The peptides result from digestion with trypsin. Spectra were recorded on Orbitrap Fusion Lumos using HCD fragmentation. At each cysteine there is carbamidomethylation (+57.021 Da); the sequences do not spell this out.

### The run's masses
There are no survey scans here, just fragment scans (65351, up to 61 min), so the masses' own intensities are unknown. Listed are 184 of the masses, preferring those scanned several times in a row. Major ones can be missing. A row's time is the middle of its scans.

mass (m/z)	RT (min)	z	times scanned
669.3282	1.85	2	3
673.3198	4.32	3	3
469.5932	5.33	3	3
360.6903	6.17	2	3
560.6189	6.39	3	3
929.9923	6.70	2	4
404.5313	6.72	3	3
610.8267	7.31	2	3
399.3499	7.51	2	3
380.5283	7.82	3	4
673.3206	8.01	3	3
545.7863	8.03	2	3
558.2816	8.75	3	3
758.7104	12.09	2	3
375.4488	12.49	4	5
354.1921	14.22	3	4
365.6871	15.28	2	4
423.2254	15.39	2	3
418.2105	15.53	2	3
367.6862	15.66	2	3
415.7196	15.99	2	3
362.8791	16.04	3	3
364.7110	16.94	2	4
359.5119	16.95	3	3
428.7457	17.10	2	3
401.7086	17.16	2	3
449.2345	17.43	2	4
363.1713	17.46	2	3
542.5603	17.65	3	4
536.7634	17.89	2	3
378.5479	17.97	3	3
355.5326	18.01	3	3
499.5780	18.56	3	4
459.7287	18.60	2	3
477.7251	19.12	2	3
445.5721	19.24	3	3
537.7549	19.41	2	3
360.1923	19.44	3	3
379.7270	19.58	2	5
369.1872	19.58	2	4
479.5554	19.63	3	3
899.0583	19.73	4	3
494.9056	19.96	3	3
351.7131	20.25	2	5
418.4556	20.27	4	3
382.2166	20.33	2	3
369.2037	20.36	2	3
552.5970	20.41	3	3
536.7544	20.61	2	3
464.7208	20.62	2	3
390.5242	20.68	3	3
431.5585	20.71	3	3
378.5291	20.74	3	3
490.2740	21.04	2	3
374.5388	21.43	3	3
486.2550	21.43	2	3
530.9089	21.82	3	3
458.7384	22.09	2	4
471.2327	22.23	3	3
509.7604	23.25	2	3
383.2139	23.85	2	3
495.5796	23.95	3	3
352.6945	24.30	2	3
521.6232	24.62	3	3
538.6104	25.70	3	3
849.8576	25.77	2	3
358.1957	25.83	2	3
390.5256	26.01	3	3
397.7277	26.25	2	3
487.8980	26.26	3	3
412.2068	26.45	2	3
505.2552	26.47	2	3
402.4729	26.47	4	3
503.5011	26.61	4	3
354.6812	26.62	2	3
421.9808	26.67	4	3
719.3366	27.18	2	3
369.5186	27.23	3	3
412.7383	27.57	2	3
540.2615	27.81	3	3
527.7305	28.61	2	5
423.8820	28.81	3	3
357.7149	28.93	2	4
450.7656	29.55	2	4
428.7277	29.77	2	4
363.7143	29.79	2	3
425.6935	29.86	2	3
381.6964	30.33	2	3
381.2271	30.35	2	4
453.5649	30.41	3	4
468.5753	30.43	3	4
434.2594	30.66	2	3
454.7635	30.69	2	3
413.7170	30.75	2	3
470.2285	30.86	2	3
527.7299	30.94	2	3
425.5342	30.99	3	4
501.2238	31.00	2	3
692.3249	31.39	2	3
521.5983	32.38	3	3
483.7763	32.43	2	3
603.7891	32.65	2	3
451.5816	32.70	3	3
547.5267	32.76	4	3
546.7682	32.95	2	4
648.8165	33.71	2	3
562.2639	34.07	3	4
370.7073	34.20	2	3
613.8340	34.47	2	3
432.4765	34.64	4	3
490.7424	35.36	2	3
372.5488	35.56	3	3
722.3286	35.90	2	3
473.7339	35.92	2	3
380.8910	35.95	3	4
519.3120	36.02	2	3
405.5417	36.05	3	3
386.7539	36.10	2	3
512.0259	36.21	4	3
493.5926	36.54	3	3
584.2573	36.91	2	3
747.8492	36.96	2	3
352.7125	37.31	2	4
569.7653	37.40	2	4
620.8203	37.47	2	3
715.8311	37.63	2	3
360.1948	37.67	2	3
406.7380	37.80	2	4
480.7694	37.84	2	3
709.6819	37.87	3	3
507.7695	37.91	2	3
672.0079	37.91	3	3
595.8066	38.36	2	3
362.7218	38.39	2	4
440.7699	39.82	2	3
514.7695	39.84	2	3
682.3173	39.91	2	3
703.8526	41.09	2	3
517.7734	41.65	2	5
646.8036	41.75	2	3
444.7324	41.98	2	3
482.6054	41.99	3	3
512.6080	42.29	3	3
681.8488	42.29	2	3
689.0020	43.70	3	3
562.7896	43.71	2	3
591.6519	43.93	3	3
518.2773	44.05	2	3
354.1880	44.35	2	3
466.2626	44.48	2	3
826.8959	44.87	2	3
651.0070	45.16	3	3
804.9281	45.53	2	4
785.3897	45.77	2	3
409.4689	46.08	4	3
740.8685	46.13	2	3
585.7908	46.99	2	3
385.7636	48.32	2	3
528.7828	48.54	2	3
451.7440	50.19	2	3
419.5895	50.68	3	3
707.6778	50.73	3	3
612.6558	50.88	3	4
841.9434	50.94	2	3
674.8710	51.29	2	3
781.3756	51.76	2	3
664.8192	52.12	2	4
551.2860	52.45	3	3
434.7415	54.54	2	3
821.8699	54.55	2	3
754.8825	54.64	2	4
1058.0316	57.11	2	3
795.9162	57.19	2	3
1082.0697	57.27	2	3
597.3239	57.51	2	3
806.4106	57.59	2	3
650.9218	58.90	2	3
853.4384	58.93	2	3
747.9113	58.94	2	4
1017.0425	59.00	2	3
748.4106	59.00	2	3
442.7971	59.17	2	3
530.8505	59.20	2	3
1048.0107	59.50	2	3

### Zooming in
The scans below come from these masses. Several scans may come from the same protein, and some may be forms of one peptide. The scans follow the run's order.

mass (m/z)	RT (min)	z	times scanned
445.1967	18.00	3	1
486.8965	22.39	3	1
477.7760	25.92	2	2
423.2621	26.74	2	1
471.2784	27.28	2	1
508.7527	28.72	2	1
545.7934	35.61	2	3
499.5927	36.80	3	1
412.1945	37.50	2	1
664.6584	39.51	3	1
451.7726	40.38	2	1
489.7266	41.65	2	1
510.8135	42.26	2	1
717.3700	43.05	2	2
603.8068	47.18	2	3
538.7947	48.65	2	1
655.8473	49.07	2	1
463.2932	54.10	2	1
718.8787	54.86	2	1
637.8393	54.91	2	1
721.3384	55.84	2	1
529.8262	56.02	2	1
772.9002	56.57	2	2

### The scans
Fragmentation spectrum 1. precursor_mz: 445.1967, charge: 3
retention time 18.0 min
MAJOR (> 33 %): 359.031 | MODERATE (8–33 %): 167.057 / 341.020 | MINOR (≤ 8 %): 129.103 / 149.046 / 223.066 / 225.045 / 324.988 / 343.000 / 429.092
Peak identities:
ion	m/z
y_1-H2O	129.10
Peptide: NSEEFENEAHK 0.60

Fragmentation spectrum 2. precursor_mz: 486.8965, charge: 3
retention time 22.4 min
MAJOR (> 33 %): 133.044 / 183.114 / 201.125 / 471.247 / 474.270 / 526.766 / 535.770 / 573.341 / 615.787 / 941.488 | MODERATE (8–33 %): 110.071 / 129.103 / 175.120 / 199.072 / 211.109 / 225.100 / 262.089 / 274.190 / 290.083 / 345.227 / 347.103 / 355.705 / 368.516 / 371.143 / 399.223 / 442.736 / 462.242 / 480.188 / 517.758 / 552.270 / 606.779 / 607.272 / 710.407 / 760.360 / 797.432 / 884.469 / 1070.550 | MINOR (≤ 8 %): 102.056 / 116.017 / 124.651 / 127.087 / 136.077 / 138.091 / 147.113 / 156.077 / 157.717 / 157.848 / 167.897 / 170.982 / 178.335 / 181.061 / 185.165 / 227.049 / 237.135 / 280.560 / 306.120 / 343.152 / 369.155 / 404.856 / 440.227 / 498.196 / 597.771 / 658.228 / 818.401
Peak identities:
ion	m/z
y_1 +R	175.12
y_2 +V	274.19
y_3 +A	345.23
y_4 +E	474.27
y_5 +V	573.34
y_6 +H	710.41
y_6²⁺	355.71
y_7 +S	797.43
y_7²⁺	399.22
y_8 +S	884.47
y_8²⁺	442.74
y_9 +G	941.49
y_9²⁺	471.25
y_10²⁺ +E	535.77
y_11²⁺ +C	615.79
y_9-H2O²⁺	462.24
y_10-H2O²⁺	526.77
y_11-H2O²⁺	606.78
y_11-NH3²⁺	607.27
b_2-H2O	211.11
b_3-H2O	371.14
a_1	102.06
a_2	201.13
int(SH)	225.10
int(HV)	237.14
int(CE-CO)	262.09
int(CE)	290.08
int(CEG)	347.10
int(GSSH)	369.16
imm H	110.07
imm C(cam)	133.04
Peptide: EVCEGSSHVEAVR 0.99

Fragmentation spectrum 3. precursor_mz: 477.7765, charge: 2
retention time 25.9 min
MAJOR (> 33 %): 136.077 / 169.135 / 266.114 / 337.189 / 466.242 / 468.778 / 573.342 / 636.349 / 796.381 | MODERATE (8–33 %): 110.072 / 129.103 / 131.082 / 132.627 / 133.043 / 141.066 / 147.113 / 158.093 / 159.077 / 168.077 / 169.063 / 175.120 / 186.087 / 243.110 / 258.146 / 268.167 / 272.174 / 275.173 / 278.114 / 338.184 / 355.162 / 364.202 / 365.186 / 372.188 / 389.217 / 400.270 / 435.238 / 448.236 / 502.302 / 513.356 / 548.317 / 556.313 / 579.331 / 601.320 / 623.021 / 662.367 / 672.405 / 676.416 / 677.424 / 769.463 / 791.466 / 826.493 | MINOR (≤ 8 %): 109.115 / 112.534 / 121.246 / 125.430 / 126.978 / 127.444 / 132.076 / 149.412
Peak identities:
ion	m/z
y_1 +K	147.11
y_2 +Q	275.17
y_3 +N	389.22
y_4 +L	502.30
y_5 +A	573.34
y_6 +V	672.41
y_7 +P	769.46
y_8 +G	826.49
b_2 +QG	186.09
y_1-H2O	129.10
y_2-NH3	258.15
y_3-NH3	372.19
y_5-NH3	556.31
b_2-H2O	168.08
b_2-NH3	169.06
b_3-NH3	266.11
b_4-H2O	364.20
b_4-NH3	365.19
b_5-H2O	435.24
b_6-H2O	548.32
b_7-H2O	662.37
a_2	158.09
parent-H2O²⁺	468.78
int(PVA)	268.17
Peptide: QGPVALNQK 0.99

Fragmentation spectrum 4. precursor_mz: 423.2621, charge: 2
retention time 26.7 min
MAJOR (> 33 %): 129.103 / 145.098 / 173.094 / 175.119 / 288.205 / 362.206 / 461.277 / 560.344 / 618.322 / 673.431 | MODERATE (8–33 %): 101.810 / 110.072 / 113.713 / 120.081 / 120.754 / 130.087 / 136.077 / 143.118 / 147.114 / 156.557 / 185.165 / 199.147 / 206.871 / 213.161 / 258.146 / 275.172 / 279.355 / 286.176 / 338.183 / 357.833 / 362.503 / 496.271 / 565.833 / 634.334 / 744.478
Peak identities:
ion	m/z
y_1 +K	147.11
y_2 +Q	275.17
y_3 +S	362.21
y_4 +V	461.28
y_5 +V	560.34
y_6 +L	673.43
y_7 +A	744.48
b_2 +TA	173.09
b_3 +L	286.18
y_1-H2O	129.10
y_1-NH3	130.09
y_2-NH3	258.15
a_2	145.10
int(LV-CO)	185.17
int(VV)	199.15
int(LV)	213.16
Peptide: TALVVSQK 0.99

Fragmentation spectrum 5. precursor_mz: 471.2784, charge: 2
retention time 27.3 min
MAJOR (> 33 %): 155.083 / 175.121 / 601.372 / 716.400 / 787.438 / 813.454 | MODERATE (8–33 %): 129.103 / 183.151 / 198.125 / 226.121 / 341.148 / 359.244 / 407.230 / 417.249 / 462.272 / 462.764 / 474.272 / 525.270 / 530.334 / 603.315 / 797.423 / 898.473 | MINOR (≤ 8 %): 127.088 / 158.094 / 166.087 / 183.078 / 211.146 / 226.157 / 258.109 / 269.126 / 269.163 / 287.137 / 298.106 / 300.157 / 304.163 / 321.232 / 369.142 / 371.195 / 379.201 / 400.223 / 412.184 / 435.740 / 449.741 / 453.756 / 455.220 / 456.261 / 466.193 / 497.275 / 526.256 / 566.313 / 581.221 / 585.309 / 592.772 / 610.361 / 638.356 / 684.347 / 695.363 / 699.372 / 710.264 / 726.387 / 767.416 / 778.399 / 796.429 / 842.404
Peak identities:
ion	m/z
y_1 +R	175.12
y_3 +AL	359.24
y_4 +D	474.27
y_5 +E	603.32
y_6 +I	716.40
y_7 +P	813.45
y_7²⁺	407.23
b_2 +KP	226.16
y_1-NH3	158.09
y_4-H2O	456.26
y_5-H2O	585.31
y_6-NH3	699.37
y_7-NH3	796.43
b_3-H2O	321.23
parent-H2O²⁺	462.27
parent-NH3²⁺	462.76
int(PI-CO)	183.15
int(PI)	211.15
int(DAL)	300.16
int(PIED)	455.22
int(PIEDA)	526.26
Peptide: KPIEDALR 0.99

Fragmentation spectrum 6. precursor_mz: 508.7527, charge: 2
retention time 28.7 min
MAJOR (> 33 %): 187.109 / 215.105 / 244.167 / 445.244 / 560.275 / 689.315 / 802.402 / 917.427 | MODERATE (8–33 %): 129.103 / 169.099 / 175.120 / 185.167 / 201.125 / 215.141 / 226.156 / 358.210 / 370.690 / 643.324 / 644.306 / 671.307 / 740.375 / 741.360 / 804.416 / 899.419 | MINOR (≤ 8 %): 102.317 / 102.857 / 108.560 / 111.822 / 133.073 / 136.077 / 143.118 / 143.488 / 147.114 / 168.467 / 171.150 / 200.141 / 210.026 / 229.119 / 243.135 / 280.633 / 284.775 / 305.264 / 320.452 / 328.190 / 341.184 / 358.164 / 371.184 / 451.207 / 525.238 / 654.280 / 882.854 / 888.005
Peak identities:
ion	m/z
y_1 +K	147.11
y_2 +P	244.17
y_3 +N	358.21
y_4 +S	445.24
y_5 +D	560.28
y_6 +E	689.32
y_7 +L	802.40
y_8 +D	917.43
b_2 +VD	215.11
b_3 +L	328.19
y_1-H2O	129.10
y_2-H2O	226.16
y_3-NH3	341.18
y_6-H2O	671.31
y_8-H2O	899.42
a_2	187.11
int(DL-CO)	201.13
int(LE-CO)	215.14
int(DL)	229.12
int(LE)	243.14
int(DLE)	358.16
Peptide: VDLEDSNPK 0.99

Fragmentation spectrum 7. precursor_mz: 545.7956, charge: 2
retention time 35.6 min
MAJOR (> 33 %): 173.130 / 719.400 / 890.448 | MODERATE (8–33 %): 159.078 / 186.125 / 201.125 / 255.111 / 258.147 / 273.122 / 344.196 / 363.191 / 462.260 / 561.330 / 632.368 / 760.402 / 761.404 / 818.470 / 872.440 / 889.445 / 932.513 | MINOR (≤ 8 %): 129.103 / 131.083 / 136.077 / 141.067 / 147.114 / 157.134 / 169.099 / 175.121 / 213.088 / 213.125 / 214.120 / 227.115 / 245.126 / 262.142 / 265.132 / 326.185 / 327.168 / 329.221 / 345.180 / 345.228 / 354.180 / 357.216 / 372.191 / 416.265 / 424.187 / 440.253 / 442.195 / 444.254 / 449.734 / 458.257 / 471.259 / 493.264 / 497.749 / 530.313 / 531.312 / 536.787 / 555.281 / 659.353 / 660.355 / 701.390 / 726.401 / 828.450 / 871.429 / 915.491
Peak identities:
ion	m/z
y_1 +K	147.11
y_2 +D	262.14
y_3 +T	363.19
y_4 +V	462.26
y_5 +V	561.33
y_6 +A	632.37
y_7 +S	719.40
y_8 +V	818.47
y_9 +N	932.51
b_2 +GT	159.08
b_3 +N	273.12
b_4 +V	372.19
y_1-H2O	129.10
y_3-H2O	345.18
y_7-H2O	701.39
y_9-NH3	915.49
b_2-H2O	141.07
b_3-H2O	255.11
b_4-H2O	354.18
b_5-NH3	442.20
a_2	131.08
a_3	245.13
a_4	344.20
parent-H2O²⁺	536.79
int(VT-CO)	173.13
int(NV-CO)	186.13
int(VT)	201.13
int(NV)	214.12
int(VSA)	258.15
int(VSAV)	357.22
Peptide: GTNVSAVVTDK 0.99

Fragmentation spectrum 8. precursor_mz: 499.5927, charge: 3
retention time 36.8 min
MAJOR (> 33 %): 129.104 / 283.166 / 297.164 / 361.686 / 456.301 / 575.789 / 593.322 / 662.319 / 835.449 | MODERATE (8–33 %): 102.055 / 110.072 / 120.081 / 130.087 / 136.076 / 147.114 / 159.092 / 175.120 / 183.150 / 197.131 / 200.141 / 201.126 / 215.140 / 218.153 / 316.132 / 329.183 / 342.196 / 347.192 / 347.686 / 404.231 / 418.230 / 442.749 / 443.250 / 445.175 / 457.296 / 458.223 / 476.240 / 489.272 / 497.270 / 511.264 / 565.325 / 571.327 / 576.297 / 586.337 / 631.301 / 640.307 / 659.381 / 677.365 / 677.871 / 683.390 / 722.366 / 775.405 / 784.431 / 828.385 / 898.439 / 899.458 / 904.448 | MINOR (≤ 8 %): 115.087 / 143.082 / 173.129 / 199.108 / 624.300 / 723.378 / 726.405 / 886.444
Peak identities:
ion	m/z
y_1 +K	147.11
y_2 +A	218.15
y_3 +E	347.19
y_4 +E	476.24
y_5 +W	662.32
y_6 +L	775.41
y_7 +E	904.45
b_5	593.32
b_5²⁺	297.16
b_6 +E	722.37
b_6²⁺	361.69
b_7 +L	835.45
b_7²⁺	418.23
b_8²⁺ +W	511.26
b_9²⁺ +E	575.79
b_10²⁺ +E	640.31
y_1-H2O	129.10
y_1-NH3	130.09
y_2-H2O	200.14
y_2-NH3	201.13
y_3-H2O	329.18
y_4-H2O	458.22
y_7-H2O	886.44
b_5-NH3	576.30
b_10-H2O²⁺	631.30
a_5	565.33
int(WE)	316.13
int(WEE)	445.18
imm E	102.06
imm H	110.07
imm W	159.09
Peptide: IREGHELWEEAK 0.99

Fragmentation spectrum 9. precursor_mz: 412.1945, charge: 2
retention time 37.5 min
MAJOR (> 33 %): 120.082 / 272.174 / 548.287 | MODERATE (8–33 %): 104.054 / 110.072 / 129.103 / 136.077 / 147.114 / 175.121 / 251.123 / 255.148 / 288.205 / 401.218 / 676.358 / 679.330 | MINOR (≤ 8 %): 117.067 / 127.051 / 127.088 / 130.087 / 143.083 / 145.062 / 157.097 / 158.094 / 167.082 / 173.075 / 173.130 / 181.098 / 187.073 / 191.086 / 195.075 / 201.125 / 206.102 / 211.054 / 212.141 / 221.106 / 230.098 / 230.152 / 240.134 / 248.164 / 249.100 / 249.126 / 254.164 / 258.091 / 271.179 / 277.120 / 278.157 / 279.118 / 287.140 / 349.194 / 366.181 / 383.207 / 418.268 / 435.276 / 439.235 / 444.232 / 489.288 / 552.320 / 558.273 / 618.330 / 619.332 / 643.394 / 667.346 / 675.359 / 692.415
Peak identities:
ion	m/z
y_1 +R	175.12
y_2 +P	272.17
y_3 +E	401.22
y_4 +F	548.29
y_5 +M	679.33
b_2 +GS	145.06
y_1-NH3	158.09
y_2-H2O	254.16
y_2-NH3	255.15
y_3-H2O	383.21
b_2-H2O	127.05
b_3-H2O	258.09
a_2	117.07
int(FE-CO)	249.13
int(MF-CO)	251.12
int(FE)	277.12
int(MF)	279.12
imm M	104.05
imm F	120.08
Peptide: GSMFEPR 0.99

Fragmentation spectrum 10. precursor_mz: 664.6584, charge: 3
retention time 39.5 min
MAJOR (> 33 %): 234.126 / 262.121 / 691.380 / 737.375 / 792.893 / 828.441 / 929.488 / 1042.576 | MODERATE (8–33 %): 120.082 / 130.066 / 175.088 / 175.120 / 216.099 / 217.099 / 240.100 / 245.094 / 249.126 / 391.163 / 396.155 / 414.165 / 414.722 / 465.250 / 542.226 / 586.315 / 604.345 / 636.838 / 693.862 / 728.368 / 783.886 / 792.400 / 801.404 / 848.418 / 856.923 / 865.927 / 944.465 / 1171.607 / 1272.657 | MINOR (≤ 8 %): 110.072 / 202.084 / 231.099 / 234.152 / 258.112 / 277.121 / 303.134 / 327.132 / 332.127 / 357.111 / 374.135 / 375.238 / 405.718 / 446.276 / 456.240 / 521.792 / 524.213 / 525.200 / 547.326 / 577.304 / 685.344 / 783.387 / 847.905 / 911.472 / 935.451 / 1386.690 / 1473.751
Peak identities:
ion	m/z
y_1 +R	175.12
y_3 +TV	375.24
y_4 +A	446.28
y_5 +T	547.33
y_6 +G	604.35
y_7 +S	691.38
y_8 +H	828.44
y_8²⁺	414.72
y_9 +T	929.49
y_9²⁺	465.25
y_10 +I	1042.58
y_10²⁺	521.79
y_11 +E	1171.61
y_11²⁺	586.32
y_12 +T	1272.66
y_12²⁺	636.84
y_13 +N	1386.69
y_13²⁺	693.86
y_14 +S	1473.75
y_14²⁺	737.38
y_15²⁺ +Q	801.40
y_16²⁺ +E	865.93
b_2 +NF	262.12
b_3 +E	391.16
y_8-H2O²⁺	405.72
y_9-H2O	911.47
y_9-H2O²⁺	456.24
y_11-H2O²⁺	577.30
y_13-NH3²⁺	685.34
y_14-H2O²⁺	728.37
y_15-H2O²⁺	792.40
y_15-NH3²⁺	792.89
y_16-H2O²⁺	856.92
b_2-NH3	245.09
b_3-NH3	374.14
a_2	234.13
int(SN)	202.08
int(QS)	216.10
int(TE)	231.10
int(EQ-H2O)	240.10
int(FE-CO)	249.13
int(EQ)	258.11
int(FE)	277.12
int(SNT)	303.13
imm H	110.07
imm F	120.08
Peptide: NFEQSNTEITHSGTATVR 0.99

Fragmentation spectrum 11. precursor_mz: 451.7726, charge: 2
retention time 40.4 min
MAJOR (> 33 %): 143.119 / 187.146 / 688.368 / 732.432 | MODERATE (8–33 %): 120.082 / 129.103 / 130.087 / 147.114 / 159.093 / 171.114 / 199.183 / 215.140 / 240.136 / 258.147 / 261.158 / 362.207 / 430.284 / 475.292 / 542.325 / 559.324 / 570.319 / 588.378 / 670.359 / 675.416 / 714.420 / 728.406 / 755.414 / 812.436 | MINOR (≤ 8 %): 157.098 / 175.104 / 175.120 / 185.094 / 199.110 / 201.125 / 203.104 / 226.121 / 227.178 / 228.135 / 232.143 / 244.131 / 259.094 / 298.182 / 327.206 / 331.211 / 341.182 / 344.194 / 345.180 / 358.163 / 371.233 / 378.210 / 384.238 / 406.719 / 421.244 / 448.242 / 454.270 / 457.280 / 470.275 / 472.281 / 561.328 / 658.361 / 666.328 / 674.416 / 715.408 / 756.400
Peak identities:
ion	m/z
y_1 +K	147.11
y_2 +N	261.16
y_3 +T	362.21
y_4 +L	475.29
y_5 +I	588.38
y_6 +S	675.42
y_7 +G	732.43
b_2 +AV	171.11
b_3 +G	228.14
y_1-H2O	129.10
y_1-NH3	130.09
y_2-NH3	244.13
y_3-H2O	344.19
y_3-NH3	345.18
y_4-H2O	457.28
y_7-H2O	714.42
y_7-NH3	715.41
a_2	143.12
int(GSI-H2O)	240.14
int(GSI)	258.15
int(GSIL)	371.23
Peptide: AVGSILTNK 0.99

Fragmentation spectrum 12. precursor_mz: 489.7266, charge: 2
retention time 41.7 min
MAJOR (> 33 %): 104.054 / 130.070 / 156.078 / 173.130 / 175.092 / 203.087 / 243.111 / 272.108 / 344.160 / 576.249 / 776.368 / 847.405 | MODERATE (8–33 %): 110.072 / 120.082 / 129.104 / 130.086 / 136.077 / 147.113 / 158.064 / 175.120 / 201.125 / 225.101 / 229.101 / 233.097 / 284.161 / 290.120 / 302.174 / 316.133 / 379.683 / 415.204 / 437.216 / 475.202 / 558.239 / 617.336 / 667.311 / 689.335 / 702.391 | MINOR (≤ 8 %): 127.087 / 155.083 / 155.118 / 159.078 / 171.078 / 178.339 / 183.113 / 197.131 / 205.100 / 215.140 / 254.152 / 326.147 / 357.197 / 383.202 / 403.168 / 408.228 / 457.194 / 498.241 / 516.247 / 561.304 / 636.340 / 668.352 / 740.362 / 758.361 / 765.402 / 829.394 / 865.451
Peak identities:
ion	m/z
y_1 +H	156.08
y_2 +S	243.11
y_3 +T	344.16
y_4 +M	475.20
y_5 +T	576.25
y_6 +I	689.34
y_7 +S	776.37
y_8 +A	847.41
b_2 +MA	203.09
b_3 +S	290.12
y_2-H2O	225.10
y_3-H2O	326.15
y_4-H2O	457.19
y_4-H2O²⁺	229.10
y_5-H2O	558.24
y_7-H2O	758.36
y_7-H2O²⁺	379.68
y_8-H2O	829.39
y_8-H2O²⁺	415.20
b_3-H2O	272.11
a_2	175.09
int(AS)	159.08
int(SI-CO)	173.13
int(SI-H2O)	183.11
int(IT-H2O)	197.13
int(SI)	201.13
int(TM-CO)	205.10
int(IT)	215.14
int(TM)	233.10
int(SIT-H2O)	284.16
int(SIT)	302.17
imm M	104.05
imm H	110.07
Peptide: MASITMTSH 0.99

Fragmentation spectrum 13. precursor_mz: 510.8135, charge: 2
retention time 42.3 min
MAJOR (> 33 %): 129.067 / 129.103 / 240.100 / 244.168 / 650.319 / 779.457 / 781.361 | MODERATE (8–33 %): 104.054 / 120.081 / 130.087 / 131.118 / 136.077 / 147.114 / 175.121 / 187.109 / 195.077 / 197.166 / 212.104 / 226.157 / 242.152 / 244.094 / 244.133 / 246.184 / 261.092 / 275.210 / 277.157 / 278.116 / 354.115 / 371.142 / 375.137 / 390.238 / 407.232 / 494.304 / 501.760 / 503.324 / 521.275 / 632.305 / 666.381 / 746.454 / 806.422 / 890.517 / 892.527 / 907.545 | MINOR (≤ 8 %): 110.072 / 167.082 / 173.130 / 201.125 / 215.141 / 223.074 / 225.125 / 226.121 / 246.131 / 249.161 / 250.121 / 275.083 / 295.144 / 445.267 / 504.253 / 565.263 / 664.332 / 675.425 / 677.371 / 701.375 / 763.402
Peak identities:
ion	m/z
y_1 +K	147.11
y_2 +K	275.21
y_3 +D	390.24
y_4 +I	503.32
b_2 +IQ	242.15
y_1-H2O	129.10
y_1-NH3	130.09
y_7-H2O²⁺	445.27
b_2-NH3	225.13
imm Y	136.08
Peptide: IQLYIDKK 0.99

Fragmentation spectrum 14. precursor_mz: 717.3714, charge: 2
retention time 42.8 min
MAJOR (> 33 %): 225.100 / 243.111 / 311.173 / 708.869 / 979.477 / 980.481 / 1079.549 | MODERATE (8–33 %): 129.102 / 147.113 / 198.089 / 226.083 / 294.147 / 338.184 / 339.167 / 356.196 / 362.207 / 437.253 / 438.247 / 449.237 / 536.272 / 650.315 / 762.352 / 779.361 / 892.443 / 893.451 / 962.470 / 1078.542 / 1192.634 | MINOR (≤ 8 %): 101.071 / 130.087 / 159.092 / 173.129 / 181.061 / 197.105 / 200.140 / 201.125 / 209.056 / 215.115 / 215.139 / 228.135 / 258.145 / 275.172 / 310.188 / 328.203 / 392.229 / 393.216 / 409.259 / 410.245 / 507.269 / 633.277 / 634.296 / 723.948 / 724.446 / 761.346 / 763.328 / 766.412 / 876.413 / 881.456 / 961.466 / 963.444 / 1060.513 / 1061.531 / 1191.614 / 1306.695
Peak identities:
ion	m/z
y_1 +K	147.11
y_2 +Q	275.17
y_3 +S	362.21
y_4 +S	449.24
y_5 +S	536.27
y_6 +N	650.32
y_7 +E	779.36
y_8 +L	892.44
y_9 +S	979.48
y_10 +V	1078.54
y_11 +I	1191.61
b_2 +QN	243.11
b_3 +I	356.20
y_1-H2O	129.10
y_1-NH3	130.09
y_2-NH3	258.15
y_6-NH3	633.28
y_7-H2O	761.35
y_9-H2O	961.47
y_10-NH3	1061.53
b_2-H2O	225.10
b_2-NH3	226.08
b_3-H2O	338.18
b_3-NH3	339.17
b_4-H2O	437.25
b_7-H2O	766.41
b_8-NH3	881.46
a_1	101.07
a_2	215.12
a_3	328.20
parent-NH3²⁺	708.87
int(SL-CO)	173.13
int(NI-CO)	200.14
int(SL)	201.13
int(NI)	228.14
Peptide: QNIVSLENSSSQK 0.99

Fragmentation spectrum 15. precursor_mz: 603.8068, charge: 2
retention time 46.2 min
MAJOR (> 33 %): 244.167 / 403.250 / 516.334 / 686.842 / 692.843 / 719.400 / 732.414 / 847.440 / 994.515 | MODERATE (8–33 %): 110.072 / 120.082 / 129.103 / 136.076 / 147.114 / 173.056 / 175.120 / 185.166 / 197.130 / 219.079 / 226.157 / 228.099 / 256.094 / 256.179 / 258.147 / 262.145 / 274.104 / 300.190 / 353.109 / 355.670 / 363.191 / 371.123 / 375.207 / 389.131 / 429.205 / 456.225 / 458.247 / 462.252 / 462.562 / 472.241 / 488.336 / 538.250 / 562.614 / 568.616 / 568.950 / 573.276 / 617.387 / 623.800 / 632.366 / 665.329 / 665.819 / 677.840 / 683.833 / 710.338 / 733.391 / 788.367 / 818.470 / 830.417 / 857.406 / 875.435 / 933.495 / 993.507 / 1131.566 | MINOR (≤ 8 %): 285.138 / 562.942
Against scan 7, this peptide measures about 116.02 Da heavier. Shared peaks include that scan's y_1, y_2, y_3, y_4, y_6, y_7 and y_8.
Peak identities:
ion	m/z
y_1 +K	147.11
y_2 +D	262.15
y_3 +T	363.19
y_4 +V	462.25
y_6 +AV	632.37
y_7 +S	719.40
y_8 +V	818.47
y_9 +N(deam)	933.50
b_2 +DG	173.06
b_3 +T	274.10
b_4 +N(deam)	389.13
y_1-H2O	129.10
y_9-H2O²⁺	458.25
b_3-H2O	256.09
b_4-H2O	371.12
int(VSA)	258.15
Peptide: DGTN(deam)VSAVVTDK 0.90

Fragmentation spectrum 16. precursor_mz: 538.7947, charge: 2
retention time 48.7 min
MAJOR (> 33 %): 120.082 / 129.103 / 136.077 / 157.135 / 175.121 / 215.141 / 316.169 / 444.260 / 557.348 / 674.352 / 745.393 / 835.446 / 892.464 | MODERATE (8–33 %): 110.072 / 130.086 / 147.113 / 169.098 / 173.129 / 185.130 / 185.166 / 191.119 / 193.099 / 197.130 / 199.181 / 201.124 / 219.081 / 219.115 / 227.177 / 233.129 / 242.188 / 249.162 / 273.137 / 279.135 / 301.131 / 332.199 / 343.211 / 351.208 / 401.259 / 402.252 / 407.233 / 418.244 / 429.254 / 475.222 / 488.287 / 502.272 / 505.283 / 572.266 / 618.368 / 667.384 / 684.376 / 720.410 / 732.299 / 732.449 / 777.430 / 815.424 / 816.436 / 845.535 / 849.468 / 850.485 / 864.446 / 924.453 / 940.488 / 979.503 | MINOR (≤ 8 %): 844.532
Peak identities:
ion	m/z
y_1 +K	147.11
y_4 +NNL	488.29
y_6 +GE	674.35
y_7 +A	745.39
y_8 +F	892.46
b_2 +AL	185.13
b_3 +F	332.20
y_1-H2O	129.10
y_1-NH3	130.09
y_2-H2O	242.19
a_2	157.14
imm F	120.08
Peptide: ALFAGENNLK 0.99

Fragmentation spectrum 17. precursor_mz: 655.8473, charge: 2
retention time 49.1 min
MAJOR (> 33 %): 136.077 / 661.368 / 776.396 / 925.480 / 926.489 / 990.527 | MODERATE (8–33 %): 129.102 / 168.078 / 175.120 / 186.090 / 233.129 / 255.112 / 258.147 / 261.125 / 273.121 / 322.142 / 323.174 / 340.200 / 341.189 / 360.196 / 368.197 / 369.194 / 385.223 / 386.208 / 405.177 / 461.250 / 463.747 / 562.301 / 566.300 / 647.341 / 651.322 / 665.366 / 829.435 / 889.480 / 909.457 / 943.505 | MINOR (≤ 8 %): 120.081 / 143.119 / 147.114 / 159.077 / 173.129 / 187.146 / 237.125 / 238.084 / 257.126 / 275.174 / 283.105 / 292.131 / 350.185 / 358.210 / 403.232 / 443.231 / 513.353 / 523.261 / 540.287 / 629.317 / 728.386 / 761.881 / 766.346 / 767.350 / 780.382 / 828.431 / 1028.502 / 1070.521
Peak identities:
ion	m/z
y_1 +K	147.11
y_2 +Q	275.17
y_3 +Q	403.23
y_4 +Y	566.30
y_5 +V	665.37
y_6 +Y	828.43
y_7 +P	925.48
b_2 +QG	186.09
b_3 +S	273.12
b_4 +I	386.21
y_1-H2O	129.10
y_2-NH3	258.15
y_3-H2O	385.22
b_2-H2O	168.08
b_3-H2O	255.11
b_4-H2O	368.20
a_4	358.21
parent-NH3²⁺	647.34
int(PYV)	360.20
int(PYVY)	523.26
int(PYVYQ)	651.32
imm Y	136.08
Peptide: QGSIPYVYQQK 0.99

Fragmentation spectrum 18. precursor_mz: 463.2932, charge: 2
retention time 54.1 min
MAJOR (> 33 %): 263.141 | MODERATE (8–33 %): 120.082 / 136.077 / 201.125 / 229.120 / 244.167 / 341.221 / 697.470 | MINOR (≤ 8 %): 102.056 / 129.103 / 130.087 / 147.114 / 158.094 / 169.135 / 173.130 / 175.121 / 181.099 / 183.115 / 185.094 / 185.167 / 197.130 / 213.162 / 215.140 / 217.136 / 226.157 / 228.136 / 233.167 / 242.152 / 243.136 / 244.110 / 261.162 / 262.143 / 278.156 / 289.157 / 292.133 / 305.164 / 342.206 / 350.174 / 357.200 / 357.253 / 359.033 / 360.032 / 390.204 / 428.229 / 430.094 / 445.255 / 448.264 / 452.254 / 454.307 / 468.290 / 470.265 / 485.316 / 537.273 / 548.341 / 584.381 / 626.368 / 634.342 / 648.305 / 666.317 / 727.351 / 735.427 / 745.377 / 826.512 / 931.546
Peak identities:
ion	m/z
y_1 +K	147.11
y_2 +P	244.17
y_3 +L	357.25
y_4 +Q	485.32
y_5 +V	584.38
y_6 +I	697.47
y_7 +E	826.51
b_2 +VE	229.12
b_3 +I	342.21
y_1-H2O	129.10
y_1-NH3	130.09
y_2-H2O	226.16
y_4-NH3	468.29
a_2	201.13
int(IVQ)	341.22
int(IVQL)	454.31
int(EIVQ)	470.27
imm E	102.06
Peptide: VEIVQLPK 0.99

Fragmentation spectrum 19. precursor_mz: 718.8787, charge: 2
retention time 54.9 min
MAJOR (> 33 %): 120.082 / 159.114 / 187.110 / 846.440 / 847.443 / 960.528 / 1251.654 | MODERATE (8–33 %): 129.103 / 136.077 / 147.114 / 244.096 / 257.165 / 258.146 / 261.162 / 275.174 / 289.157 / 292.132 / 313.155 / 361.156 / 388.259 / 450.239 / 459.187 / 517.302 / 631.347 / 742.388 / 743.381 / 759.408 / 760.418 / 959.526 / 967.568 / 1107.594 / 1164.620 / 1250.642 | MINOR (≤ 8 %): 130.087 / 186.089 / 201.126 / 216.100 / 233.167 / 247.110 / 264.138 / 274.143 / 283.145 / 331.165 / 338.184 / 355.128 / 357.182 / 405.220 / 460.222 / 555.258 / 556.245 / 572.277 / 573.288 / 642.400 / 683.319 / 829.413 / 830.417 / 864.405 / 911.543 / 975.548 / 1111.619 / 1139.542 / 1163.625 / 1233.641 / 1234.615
Peak identities:
ion	m/z
y_1 +K	147.11
y_2 +Q	275.17
y_3 +L	388.26
y_4 +E	517.30
y_5 +N	631.35
y_6 +Q	759.41
y_7 +S	846.44
y_8 +L	959.53
y_10 +GF	1163.63
y_11 +S	1250.64
b_2 +SV	187.11
b_3 +S	274.14
b_4 +G	331.17
y_1-H2O	129.10
y_1-NH3	130.09
y_2-H2O	257.17
y_2-NH3	258.15
y_6-NH3	742.39
y_7-NH3	829.41
b_4-H2O	313.16
b_5-H2O	460.22
a_2	159.11
int(LS)	201.13
int(SQ)	216.10
int(FL-CO)	233.17
int(NE)	244.10
int(FL)	261.16
int(SGF)	292.13
int(NEL)	357.18
int(SGFL)	405.22
int(SQNE)	459.19
imm F	120.08
Peptide: SVSGFLSQNELQK 0.99

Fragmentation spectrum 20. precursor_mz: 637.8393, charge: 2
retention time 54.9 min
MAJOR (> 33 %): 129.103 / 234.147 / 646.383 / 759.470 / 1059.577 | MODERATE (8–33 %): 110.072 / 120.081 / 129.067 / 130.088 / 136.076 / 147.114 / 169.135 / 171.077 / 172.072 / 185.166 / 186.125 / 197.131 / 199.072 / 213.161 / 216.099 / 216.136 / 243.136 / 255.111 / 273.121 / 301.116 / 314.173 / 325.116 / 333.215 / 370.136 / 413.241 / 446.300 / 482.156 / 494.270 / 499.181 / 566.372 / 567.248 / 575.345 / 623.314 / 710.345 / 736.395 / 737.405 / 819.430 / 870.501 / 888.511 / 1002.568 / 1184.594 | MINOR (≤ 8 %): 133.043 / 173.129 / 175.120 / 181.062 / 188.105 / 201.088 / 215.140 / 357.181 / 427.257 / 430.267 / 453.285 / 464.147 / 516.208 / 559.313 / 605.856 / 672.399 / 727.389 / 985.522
Peak identities:
ion	m/z
y_1 +K	147.11
y_2 +S	234.15
y_3 +V	333.22
y_4 +L	446.30
y_5 +E	575.35
y_6 +A	646.38
y_7 +I	759.47
y_8 +E	888.51
y_10 +GN	1059.58
b_2 +TN	216.10
b_3 +G	273.12
b_5 +NE	516.21
y_1-H2O	129.10
y_1-NH3	130.09
y_2-H2O	216.14
y_8-H2O	870.50
y_9-NH3	985.52
b_2-NH3	199.07
b_3-H2O	255.11
b_4-NH3	370.14
b_5-NH3	499.18
a_2	188.11
int(NG)	172.07
int(LV-CO)	185.17
int(AE)	201.09
int(LV)	213.16
int(EI-CO)	215.14
int(EI)	243.14
int(GNE)	301.12
int(EIA)	314.17
int(NEI)	357.18
int(AELV)	413.24
int(IAEL)	427.26
Peptide: TNGNEIAELVSK 0.99

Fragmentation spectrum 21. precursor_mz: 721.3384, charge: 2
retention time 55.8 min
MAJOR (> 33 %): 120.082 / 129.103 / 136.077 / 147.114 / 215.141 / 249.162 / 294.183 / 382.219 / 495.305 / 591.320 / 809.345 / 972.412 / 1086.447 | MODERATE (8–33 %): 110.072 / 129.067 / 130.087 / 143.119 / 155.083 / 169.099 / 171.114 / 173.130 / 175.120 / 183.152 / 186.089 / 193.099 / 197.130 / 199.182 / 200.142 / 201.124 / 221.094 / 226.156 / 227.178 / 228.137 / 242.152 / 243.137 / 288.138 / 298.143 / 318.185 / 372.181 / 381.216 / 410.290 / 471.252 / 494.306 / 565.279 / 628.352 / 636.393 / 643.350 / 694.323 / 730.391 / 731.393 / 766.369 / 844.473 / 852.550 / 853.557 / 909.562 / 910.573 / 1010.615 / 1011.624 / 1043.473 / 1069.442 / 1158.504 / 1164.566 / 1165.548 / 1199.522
Peak identities:
ion	m/z
y_1 +R	175.12
y_4 +FEN	565.28
y_5 +E	694.32
y_6 +D	809.35
y_7 +Y	972.41
y_8 +N	1086.45
y_9 +L	1199.52
b_2 +EI	243.14
y_8-NH3	1069.44
a_2	215.14
imm F	120.08
imm Y	136.08
Peptide: EILNYDEFENR 0.99

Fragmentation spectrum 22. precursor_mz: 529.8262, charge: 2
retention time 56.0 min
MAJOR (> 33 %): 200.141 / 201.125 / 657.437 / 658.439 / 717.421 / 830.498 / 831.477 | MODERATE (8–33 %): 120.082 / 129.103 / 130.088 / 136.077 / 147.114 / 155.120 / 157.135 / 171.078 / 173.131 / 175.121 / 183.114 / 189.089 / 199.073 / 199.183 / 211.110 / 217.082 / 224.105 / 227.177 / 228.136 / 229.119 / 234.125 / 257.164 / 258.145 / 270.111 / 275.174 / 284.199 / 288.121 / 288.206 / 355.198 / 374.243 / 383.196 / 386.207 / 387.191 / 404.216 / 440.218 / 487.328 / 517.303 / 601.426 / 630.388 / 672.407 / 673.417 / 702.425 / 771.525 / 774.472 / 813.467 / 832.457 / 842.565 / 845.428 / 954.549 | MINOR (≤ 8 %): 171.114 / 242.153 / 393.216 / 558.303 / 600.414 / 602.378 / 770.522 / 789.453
Peak identities:
ion	m/z
y_1 +K	147.11
y_2 +Q	275.17
y_3 +V	374.24
y_4 +L	487.33
y_5 +I	600.41
y_6 +G	657.44
y_7 +L	770.52
b_2 +ES	217.08
b_3 +A	288.12
y_1-H2O	129.10
y_1-NH3	130.09
y_2-H2O	257.16
y_2-NH3	258.15
b_2-H2O	199.07
b_3-H2O	270.11
b_4-H2O	383.20
b_5-H2O	440.22
a_2	189.09
int(ALG)	242.15
int(LGI)	284.20
y_6 13C	658.44
y_7 13C	771.53
Peptide: ESALGILVQK via the M+1 peak 0.90

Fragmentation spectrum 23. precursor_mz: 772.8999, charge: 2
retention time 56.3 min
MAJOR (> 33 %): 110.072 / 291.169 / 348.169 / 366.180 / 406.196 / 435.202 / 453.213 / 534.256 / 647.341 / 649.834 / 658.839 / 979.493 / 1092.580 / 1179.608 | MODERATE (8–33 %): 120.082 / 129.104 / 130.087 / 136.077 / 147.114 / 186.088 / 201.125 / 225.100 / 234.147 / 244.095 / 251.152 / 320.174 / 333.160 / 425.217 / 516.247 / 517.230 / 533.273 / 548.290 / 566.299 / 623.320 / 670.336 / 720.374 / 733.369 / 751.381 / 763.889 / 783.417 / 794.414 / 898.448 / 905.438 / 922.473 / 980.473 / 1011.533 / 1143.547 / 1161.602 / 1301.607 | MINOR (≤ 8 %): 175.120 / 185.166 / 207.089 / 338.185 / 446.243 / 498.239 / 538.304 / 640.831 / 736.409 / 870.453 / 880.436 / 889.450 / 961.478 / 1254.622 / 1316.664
Peak identities:
ion	m/z
y_1 +K	147.11
y_2 +S	234.15
y_3 +G	291.17
y_4 +D	406.20
y_5 +Q	534.26
y_6 +I	647.34
y_7 +F	794.41
y_8 +Q	922.47
y_9 +G	979.49
y_10 +L	1092.58
y_11 +S	1179.61
y_12 +H	1316.66
y_12²⁺	658.84
b_3 +DLH	366.18
b_4 +S	453.21
b_5 +L	566.30
b_6 +G	623.32
b_7 +Q	751.38
b_8 +F	898.45
b_9 +I	1011.53
b_11 +QD	1254.62
y_1-H2O	129.10
y_1-NH3	130.09
y_5-H2O	516.25
y_5-NH3	517.23
y_8-NH3	905.44
y_9-H2O	961.48
y_11-H2O	1161.60
y_12-H2O²⁺	649.83
b_3-H2O	348.17
b_4-H2O	435.20
b_5-H2O	548.29
b_7-H2O	733.37
b_8-H2O	880.44
a_2	201.13
a_3	338.19
a_4	425.22
a_5	538.30
a_8	870.45
parent-H2O²⁺	763.89
int(GQ)	186.09
int(HS-H2O)	207.09
int(HS)	225.10
int(QD)	244.10
int(LH)	251.15
int(GQF)	333.16
int(LGQF)	446.24
imm H	110.07
imm F	120.08
Peptide: DLHSLGQFIQDGSK 0.99

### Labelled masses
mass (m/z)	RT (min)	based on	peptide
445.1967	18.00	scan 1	NSEEFENEAHK (uncertain)
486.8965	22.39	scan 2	EVCEGSSHVEAVR
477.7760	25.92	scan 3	QGPVALNQK
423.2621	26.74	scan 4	TALVVSQK
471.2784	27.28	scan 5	KPIEDALR
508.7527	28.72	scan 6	VDLEDSNPK
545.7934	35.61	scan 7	GTNVSAVVTDK
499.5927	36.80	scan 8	IREGHELWEEAK
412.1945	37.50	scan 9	GSMFEPR
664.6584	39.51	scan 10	NFEQSNTEITHSGTATVR
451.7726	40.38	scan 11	AVGSILTNK
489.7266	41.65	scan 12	MASITMTSH
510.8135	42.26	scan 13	IQLYIDKK
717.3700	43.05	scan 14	QNIVSLENSSSQK
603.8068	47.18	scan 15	DGTN(deam)VSAVVTDK
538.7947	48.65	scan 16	ALFAGENNLK
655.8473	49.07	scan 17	QGSIPYVYQQK
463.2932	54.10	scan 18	VEIVQLPK
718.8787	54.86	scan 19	SVSGFLSQNELQK
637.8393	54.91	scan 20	TNGNEIAELVSK
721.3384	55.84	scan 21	EILNYDEFENR
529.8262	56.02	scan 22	ESALGILVQK via the M+1 peak
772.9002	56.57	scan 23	DLHSLGQFIQDGSK